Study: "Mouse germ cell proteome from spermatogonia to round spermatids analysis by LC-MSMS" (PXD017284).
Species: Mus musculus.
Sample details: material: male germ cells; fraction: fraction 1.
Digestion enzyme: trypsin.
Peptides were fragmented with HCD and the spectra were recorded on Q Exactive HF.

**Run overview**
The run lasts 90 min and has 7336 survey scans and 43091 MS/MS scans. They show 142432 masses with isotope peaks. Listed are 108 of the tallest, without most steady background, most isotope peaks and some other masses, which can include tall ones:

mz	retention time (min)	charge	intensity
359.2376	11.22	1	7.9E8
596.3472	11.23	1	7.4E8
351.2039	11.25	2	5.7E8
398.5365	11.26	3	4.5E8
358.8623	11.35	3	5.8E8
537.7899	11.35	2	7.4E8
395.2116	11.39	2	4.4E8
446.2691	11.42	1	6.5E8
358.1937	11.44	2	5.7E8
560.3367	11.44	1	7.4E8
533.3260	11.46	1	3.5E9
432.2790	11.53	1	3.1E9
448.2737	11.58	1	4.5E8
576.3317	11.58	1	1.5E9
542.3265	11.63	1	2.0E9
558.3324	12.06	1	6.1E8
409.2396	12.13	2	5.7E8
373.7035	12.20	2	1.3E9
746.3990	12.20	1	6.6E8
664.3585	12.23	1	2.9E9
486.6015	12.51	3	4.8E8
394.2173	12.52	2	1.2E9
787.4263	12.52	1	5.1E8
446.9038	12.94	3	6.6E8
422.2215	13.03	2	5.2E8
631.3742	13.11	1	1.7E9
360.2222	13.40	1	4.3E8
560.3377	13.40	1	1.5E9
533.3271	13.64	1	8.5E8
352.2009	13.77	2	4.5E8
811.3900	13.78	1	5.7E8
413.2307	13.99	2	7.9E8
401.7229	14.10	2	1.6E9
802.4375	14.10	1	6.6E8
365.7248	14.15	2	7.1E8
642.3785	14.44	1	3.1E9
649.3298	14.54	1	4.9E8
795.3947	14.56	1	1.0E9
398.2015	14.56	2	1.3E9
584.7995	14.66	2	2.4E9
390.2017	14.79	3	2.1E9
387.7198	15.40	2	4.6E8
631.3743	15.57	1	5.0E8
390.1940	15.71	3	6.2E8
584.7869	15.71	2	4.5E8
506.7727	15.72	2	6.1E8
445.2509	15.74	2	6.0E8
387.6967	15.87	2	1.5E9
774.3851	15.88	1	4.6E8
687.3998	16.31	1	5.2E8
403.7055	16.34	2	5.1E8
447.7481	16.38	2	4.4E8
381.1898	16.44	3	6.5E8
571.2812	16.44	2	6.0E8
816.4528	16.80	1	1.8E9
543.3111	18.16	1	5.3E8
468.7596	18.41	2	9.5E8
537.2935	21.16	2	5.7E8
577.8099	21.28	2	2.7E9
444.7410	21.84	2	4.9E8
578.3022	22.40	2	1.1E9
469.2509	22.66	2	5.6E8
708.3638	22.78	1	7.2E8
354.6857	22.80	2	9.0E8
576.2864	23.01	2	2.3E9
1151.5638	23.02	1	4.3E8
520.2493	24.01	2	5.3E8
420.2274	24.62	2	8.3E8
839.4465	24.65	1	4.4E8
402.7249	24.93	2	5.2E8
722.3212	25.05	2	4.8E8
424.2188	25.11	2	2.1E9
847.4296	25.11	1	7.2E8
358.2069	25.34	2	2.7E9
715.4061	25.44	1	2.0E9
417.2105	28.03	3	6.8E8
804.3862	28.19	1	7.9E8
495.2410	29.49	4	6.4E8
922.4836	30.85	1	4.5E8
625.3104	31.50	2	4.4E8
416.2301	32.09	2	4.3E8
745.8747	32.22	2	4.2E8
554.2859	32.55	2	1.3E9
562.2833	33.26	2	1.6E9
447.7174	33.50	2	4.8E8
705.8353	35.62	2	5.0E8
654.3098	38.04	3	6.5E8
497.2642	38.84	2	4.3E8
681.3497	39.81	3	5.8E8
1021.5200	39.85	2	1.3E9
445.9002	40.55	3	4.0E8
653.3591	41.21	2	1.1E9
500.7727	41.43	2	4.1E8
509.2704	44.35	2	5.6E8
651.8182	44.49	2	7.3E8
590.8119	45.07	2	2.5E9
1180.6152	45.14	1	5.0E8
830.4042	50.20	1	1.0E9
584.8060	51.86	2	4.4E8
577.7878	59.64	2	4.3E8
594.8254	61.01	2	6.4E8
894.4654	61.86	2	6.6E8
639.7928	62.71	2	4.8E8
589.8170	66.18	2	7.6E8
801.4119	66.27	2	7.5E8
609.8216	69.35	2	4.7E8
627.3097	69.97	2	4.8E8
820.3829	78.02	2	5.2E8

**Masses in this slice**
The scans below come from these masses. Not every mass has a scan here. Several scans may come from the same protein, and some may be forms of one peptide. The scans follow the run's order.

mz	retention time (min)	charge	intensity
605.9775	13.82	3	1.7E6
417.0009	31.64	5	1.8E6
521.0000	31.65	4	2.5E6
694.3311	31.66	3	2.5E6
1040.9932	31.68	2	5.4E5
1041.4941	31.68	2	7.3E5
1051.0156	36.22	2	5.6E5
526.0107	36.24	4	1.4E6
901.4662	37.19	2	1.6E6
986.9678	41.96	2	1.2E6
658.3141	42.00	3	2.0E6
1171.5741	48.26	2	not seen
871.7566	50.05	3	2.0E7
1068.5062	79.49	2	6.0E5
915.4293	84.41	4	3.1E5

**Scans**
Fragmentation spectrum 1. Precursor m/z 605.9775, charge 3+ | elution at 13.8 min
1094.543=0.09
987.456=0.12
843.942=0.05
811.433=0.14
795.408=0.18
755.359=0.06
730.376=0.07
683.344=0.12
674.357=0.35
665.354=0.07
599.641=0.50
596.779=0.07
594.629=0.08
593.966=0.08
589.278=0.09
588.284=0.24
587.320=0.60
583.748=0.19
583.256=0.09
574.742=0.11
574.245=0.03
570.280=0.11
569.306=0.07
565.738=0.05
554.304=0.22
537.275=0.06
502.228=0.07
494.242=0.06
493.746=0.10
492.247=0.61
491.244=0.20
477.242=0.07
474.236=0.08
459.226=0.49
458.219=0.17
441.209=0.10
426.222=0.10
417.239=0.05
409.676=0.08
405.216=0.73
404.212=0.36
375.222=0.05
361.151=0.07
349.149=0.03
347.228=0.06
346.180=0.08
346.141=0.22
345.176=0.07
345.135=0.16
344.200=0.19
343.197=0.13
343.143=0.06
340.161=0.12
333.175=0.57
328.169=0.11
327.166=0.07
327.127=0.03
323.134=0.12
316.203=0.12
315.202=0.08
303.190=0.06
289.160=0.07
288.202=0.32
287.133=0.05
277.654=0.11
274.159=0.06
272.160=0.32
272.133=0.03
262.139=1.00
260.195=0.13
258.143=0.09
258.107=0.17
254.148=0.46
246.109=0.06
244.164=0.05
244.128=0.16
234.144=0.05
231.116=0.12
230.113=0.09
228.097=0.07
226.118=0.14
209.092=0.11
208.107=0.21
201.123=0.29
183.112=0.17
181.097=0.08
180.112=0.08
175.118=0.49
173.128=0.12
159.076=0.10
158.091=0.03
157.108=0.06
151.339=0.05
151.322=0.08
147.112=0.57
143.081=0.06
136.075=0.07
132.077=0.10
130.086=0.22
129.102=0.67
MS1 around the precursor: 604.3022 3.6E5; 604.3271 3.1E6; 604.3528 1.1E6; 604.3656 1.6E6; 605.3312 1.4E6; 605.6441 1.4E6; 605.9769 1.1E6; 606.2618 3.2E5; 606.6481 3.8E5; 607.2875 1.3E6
Annotated peaks: 157.108 [y1-18]; 158.091 [y1-17]; 175.118 [y1]; 208.107 [b2-18]; 209.092 [b2-17]; 226.118 [b2]; 277.654 [y4(2+)]; 288.202 [y2]; 323.134 [b3-17]; 340.161 [b3]; 417.239 [y3]; 493.746 [b9-18(2+)]; 537.275 [y4-17]; 554.304 [y4]; 599.641 [precursor-18(3+)]; 665.354 [y11-18(2+)]; 674.357 [y11(2+)]; 683.344 [y5]; 755.359 [b13-18(2+)]; 795.408 [y13(2+)]; 811.433 [y6]; 843.942 [y14(2+)]; 987.456 [b9-17]
Matches:
* QPNQPRPADKEHELR with an M+1 precursor [near certain, 99%]

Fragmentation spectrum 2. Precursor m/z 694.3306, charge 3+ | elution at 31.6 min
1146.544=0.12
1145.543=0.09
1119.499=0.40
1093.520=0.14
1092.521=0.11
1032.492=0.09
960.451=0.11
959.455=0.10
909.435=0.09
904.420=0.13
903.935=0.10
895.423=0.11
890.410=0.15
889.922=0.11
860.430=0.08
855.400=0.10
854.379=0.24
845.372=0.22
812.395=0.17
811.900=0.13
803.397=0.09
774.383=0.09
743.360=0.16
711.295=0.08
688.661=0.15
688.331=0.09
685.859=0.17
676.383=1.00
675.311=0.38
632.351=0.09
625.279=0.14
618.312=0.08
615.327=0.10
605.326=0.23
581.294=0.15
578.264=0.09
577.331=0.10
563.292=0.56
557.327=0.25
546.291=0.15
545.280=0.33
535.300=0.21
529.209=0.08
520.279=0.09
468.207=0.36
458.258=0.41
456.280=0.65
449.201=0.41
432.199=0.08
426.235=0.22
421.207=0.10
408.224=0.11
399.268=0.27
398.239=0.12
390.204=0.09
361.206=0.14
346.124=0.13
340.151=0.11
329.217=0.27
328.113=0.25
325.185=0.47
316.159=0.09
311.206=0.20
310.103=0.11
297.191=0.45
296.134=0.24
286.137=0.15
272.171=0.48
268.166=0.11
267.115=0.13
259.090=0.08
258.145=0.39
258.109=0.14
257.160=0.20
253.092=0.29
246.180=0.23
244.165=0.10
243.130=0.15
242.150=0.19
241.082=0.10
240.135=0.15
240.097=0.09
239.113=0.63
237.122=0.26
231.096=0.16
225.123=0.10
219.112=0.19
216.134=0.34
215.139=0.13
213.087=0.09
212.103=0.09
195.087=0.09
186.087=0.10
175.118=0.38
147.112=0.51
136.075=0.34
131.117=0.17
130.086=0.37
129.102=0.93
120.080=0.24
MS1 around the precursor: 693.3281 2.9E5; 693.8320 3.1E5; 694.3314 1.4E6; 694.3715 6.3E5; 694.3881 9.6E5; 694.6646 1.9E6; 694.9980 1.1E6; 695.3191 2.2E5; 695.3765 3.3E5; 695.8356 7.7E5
Annotated peaks: 120.080 [Imm-F]; 129.102 [y1-18]; 130.086 [y1-17]; 147.112 [y1]; 216.134 [y4(2+)]; 231.096 [a2]; 241.082 [b2-18]; 257.160 [y2-18]; 258.145 [y2-17]; 259.090 [b2]; 325.185 [y6(2+)]; 328.113 [b3-18]; 346.124 [b3]; 578.264 [b5-18]; 632.351 [y6-17]; 685.859 [y12(2+)]; 688.331 [precursor-18(3+)]; 688.661 [precursor-17(3+)]; 711.295 [b6]; 743.360 [y13(2+)]; 803.397 [y14-17(2+)]; 811.900 [y14(2+)]; 812.395 [y14(2+) isotope]; 845.372 [b15-18(2+)]; 854.379 [b15(2+)]
Matches:
* EESIHDHAMERPAFGVQK [near certain, 99%]

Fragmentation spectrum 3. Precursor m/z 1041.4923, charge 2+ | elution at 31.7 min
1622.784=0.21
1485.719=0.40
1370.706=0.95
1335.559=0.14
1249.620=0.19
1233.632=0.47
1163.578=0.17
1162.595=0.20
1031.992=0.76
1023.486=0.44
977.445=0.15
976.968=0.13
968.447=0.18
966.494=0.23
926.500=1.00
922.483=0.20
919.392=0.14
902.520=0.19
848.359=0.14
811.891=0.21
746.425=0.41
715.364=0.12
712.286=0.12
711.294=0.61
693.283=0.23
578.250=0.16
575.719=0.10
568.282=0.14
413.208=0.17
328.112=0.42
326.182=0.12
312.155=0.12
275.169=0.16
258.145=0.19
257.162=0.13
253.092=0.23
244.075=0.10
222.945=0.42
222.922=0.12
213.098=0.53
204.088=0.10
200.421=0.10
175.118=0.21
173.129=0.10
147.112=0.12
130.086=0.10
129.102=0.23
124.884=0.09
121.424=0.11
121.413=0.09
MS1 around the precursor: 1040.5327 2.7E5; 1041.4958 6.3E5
Annotated peaks: 129.102 [y1-18]; 130.086 [y1-17]; 147.112 [y1]; 253.092 [int. HD]; 257.162 [y2-18]; 258.145 [y2-17]; 275.169 [y2]; 328.112 [b3-18]; 578.250 [b5-18]; 693.283 [b6-18]; 711.294 [b6]; 746.425 [y7]; 811.891 [y14(2+)]; 848.359 [b7]; 902.520 [y8]; 919.392 [b8]; 1031.992 [precursor-18(2+)]; 1162.595 [y10]; 1233.632 [y11]; 1335.559 [b11]; 1370.706 [y12]; 1485.719 [y13]; 1622.784 [y14]
Matches:
* EESIHDHAMERPAFGVQK with an M+1 precursor [near certain, 99%]

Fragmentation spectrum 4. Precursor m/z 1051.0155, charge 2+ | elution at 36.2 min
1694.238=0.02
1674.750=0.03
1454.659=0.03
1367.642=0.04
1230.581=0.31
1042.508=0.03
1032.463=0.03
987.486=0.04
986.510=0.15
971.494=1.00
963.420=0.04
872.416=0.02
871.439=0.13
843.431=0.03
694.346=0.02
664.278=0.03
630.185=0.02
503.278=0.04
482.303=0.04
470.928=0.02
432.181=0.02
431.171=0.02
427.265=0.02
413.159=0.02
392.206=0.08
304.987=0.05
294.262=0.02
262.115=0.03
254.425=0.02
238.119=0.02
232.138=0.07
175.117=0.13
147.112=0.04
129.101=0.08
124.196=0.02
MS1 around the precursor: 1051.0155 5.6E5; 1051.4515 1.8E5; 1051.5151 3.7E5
Annotated peaks: 175.117 [y1]; 232.138 [y2]; 427.265 [b5]; 843.431 [a9]; 871.439 [b9]; 963.420 [y9]; 1042.508 [precursor-17(2+)]; 1230.581 [y12]; 1367.642 [y13]; 1454.659 [y14]; 1674.750 [y16]
Matches:
* KGAGLGYSHPGLGSSEEIEGR [very likely, 90%]

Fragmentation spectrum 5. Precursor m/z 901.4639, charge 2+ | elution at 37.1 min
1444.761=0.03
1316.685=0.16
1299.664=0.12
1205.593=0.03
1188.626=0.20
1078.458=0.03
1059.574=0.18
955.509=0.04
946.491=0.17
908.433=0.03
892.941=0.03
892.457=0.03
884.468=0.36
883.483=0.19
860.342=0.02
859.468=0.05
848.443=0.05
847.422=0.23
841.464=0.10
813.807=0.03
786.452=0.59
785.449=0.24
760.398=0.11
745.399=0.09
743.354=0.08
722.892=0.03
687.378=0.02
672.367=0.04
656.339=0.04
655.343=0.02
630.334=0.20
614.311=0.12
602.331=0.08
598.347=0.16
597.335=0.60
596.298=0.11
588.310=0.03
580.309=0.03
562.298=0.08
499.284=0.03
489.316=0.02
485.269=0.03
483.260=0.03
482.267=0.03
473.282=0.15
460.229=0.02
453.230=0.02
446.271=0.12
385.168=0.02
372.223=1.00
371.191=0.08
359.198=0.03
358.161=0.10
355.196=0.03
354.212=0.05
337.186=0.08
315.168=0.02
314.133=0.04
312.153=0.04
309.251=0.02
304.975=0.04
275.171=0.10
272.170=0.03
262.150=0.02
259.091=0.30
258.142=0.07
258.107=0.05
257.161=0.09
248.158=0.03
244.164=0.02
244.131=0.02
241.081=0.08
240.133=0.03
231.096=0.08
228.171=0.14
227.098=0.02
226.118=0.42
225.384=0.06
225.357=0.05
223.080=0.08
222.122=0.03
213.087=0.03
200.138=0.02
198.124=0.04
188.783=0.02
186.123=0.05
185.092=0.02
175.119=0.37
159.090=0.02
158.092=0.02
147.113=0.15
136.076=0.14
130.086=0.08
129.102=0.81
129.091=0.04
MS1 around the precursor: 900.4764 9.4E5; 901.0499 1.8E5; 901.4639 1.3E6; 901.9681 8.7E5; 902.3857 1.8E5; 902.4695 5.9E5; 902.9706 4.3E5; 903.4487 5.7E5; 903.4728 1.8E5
Annotated peaks: 129.102 [y1-18]; 130.086 [y1-17]; 136.076 [Imm-Y]; 147.113 [y1]; 198.124 [int. PQ-28]; 226.118 [int. PQ]; 228.171 [int. VK]; 231.096 [a2]; 241.081 [b2-18]; 257.161 [y2-18]; 258.107 [int. QE]; 258.142 [y2-17]; 259.091 [b2]; 275.171 [y2]; 354.212 [y3-18]; 355.196 [y3-17]; 358.161 [b3]; 371.191 [int. QEL]; 372.223 [y3]; 482.267 [y4-18]; 483.260 [y4-17]; 485.269 [int. EVKQ]; 499.284 [int. KQEL]; 580.309 [y5-17]; 596.298 [b5-18]; 597.335 [y5]; 614.311 [b5]; 722.892 [y12(2+)]; 743.354 [b6]; 760.398 [y6]; 847.422 [y7]; 892.457 [precursor-18(2+)]; 892.941 [precursor-17(2+)]; 946.491 [y8]; 955.509 [b8]; 1059.574 [y9]; 1188.626 [y10]; 1205.593 [b10]; 1299.664 [y11-17]; 1316.685 [y11]; 1444.761 [y12]
Matches:
* EEVKQELVSYPQPQK [near certain, 99%]

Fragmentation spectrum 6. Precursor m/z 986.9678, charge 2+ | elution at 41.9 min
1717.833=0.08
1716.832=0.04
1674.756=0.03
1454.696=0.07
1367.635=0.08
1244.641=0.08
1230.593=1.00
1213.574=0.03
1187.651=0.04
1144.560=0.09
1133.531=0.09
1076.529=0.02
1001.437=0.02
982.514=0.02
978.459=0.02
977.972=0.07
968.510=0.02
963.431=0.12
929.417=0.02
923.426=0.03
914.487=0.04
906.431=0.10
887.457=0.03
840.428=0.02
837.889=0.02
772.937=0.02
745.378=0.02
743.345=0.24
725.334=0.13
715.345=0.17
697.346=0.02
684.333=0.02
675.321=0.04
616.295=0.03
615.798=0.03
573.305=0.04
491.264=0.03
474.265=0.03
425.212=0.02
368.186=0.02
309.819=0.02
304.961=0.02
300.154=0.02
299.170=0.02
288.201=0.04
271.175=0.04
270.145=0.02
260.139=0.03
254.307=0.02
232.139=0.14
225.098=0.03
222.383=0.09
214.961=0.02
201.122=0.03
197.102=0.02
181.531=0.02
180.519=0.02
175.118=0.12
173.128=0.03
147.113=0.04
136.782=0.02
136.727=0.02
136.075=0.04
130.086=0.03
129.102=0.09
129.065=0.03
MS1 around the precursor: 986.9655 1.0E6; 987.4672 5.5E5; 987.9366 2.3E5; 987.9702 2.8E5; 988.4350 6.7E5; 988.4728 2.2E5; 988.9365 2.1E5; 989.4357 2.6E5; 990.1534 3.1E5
Compared with scan 4, the neutral mass is about 128.10 Da lighter. Recurring here: that scan's y1, y2, y9, y12, y13 and y16. Shifted by that mass: that scan's b5 to 299.170 (b4 here), b9 to 743.345 (b8 here).
Annotated peaks: 129.065 [b2]; 136.075 [Imm-Y]; 175.118 [y1]; 197.102 [int. SH-28]; 225.098 [int. SH]; 232.139 [y2]; 271.175 [a4]; 299.170 [b4]; 300.154 [int. IEG]; 474.265 [y4]; 615.798 [y12(2+)]; 616.295 [y12(2+) isotope]; 675.321 [y13-18(2+)]; 684.333 [y13(2+)]; 715.345 [a8]; 725.334 [b8-18]; 743.345 [b8]; 837.889 [y16(2+)]; 963.431 [y9]; 977.972 [precursor-18(2+)]; 978.459 [precursor-17(2+)]; 1076.529 [y10]; 1133.531 [y11]; 1213.574 [y12-17]; 1230.593 [y12]; 1367.635 [y13]; 1454.696 [y14]; 1674.756 [y16]
Matches:
* GAGLGYSHPGLGSSEEIEGR [near certain, 99%]

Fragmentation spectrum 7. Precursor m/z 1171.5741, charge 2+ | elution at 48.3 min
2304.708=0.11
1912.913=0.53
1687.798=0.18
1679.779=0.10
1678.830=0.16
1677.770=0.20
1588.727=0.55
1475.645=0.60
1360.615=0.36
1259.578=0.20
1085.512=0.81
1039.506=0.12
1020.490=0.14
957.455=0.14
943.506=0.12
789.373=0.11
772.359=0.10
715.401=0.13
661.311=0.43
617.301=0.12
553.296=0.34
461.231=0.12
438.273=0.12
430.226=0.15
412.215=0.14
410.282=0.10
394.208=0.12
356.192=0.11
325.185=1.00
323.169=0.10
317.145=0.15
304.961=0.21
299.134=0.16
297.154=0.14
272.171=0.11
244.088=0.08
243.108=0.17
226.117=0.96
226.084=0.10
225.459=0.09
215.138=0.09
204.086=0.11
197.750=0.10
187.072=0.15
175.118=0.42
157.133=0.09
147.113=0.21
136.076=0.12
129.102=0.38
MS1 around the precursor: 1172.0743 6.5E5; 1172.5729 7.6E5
Annotated peaks: 129.102 [y1-18]; 147.113 [y1]; 297.154 [int. APQ]; 317.145 [int. GSTA]; 325.185 [int. PQV]; 412.215 [b5-18]; 430.226 [b5]; 461.231 [y4]; 553.296 [int. PQVLN[Deamidated]]; 661.311 [y6]; 789.373 [y7]; 1085.512 [y10]; 1259.578 [y12]; 1360.615 [y13]; 1475.645 [y14]; 1588.727 [y15]; 1687.798 [y16]; 1912.913 [y18]
Matches:
* LGSTAPQVLN[Deamidated]TSSPAQQAENEAK [near certain, 99%]

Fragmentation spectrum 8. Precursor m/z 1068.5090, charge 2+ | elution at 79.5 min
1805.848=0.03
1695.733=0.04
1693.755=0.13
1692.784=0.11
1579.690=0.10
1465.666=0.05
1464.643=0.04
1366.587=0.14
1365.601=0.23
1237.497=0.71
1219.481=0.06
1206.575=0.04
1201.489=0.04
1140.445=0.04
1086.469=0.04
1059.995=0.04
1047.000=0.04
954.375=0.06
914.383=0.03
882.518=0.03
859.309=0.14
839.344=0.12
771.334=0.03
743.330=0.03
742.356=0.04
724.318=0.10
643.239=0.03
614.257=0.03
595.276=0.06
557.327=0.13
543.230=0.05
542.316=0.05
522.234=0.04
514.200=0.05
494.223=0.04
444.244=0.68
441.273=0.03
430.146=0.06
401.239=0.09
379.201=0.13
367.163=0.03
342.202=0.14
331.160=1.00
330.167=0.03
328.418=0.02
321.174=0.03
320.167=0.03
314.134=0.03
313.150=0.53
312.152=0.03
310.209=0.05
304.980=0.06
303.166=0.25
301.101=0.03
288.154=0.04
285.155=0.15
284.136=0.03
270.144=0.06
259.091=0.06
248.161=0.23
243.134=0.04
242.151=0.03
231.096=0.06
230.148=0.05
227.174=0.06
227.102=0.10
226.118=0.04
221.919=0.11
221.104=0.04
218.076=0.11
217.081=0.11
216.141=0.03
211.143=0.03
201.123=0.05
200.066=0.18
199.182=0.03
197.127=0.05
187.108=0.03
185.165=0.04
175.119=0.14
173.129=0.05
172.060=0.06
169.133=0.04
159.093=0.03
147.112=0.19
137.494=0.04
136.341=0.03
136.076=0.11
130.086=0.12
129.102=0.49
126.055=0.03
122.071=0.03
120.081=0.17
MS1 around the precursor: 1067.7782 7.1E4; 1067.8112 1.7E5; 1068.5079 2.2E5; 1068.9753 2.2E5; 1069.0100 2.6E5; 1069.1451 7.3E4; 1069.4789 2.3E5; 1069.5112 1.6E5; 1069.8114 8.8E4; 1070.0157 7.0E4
Annotated peaks: 129.102 [y1-18]; 130.086 [y1-17]; 147.112 [y1]; 159.093 [Imm-W]; 173.129 [int. SI-28]; 200.066 [b2-18]; 201.123 [int. SI]; 217.081 [int. TD]; 218.076 [b2]; 227.174 [int. IL]; 230.148 [y2-18]; 231.096 [int. ET]; 248.161 [y2]; 303.166 [a3]; 313.150 [b3-18]; 331.160 [b3]; 342.202 [int. LLD]; 379.201 [y3]; 441.273 [int. LLDV]; 444.244 [b4]; 494.223 [y4]; 557.327 [b5]; 595.276 [y5]; 724.318 [y6]; 839.344 [y7]; 954.375 [y8]; 1059.995 [precursor-17(2+)]; 1140.445 [y9]; 1219.481 [y10-18]; 1237.497 [y10]; 1365.601 [y11]; 1464.643 [y12]; 1579.690 [y13]; 1692.784 [y14]; 1805.848 [y15]
Matches:
* [Carbamyl]-SSILLDVKPWDDETDMTK [very likely, 90%]

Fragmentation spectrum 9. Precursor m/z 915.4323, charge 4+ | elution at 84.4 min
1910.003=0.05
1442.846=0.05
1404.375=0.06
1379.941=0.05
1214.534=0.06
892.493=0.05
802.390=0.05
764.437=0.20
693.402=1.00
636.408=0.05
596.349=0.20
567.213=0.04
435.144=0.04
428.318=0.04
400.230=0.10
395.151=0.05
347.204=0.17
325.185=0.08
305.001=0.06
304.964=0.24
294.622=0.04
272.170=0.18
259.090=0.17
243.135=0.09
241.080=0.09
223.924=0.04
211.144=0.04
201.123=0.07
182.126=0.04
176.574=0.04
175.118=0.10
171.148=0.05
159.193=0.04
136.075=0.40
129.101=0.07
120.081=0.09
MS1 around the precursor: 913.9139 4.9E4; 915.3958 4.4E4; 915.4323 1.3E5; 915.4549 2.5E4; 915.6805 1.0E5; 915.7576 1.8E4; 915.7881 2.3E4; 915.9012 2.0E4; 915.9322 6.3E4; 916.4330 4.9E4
Annotated peaks: 136.075 [Imm-Y]; 171.148 [a2]; 175.118 [y1]; 211.144 [int. PL]; 241.080 [int. EE-18]; 259.090 [int. EE]; 272.170 [y2]; 325.185 [int. NPL]; 347.204 [y6(2+)]; 400.230 [y3]; 596.349 [y5]; 636.408 [b6]; 693.402 [y6]; 764.437 [y7]; 892.493 [y8]
Matches:
* VVNPLIGLLGEYGGDSDYEEEEEEEQAPPVQPR with an M+1 precursor [very likely, 90%]

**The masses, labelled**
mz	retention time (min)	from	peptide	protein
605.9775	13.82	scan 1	QPNQPRPADKEHELR with an M+1 precursor	Rbm6
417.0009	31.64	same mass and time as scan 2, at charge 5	EESIHDHAMERPAFGVQK	Rbm6
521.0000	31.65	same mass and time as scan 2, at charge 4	EESIHDHAMERPAFGVQK	Rbm6
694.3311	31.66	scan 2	EESIHDHAMERPAFGVQK	Rbm6
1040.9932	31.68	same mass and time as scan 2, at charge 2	EESIHDHAMERPAFGVQK	Rbm6
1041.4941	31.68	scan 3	EESIHDHAMERPAFGVQK with an M+1 precursor	Rbm6
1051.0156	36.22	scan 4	KGAGLGYSHPGLGSSEEIEGR	Rbm6
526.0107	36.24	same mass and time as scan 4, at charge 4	KGAGLGYSHPGLGSSEEIEGR	Rbm6
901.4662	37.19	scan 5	EEVKQELVSYPQPQK	Rbm6
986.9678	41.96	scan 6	GAGLGYSHPGLGSSEEIEGR	Rbm6
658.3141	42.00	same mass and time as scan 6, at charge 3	GAGLGYSHPGLGSSEEIEGR	Rbm6
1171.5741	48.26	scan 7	LGSTAPQVLN[Deamidated]TSSPAQQAENEAK	Nsfl1c
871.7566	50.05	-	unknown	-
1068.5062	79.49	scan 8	[Carbamyl]-SSILLDVKPWDDETDMTK	Eef1b
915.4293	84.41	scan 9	VVNPLIGLLGEYGGDSDYEEEEEEEQAPPVQPR with an M+1 precursor	Rbm6

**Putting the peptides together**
- Scans 1, 2, 3, 4, 5, 6 and 9: 6 peptides of RNA binding motif protein 6 (Rbm6, S4R1W5). These scans cover residues 314-331, 564-578, 588-602, 894-926 and 1061-1081 of its 1118 residues.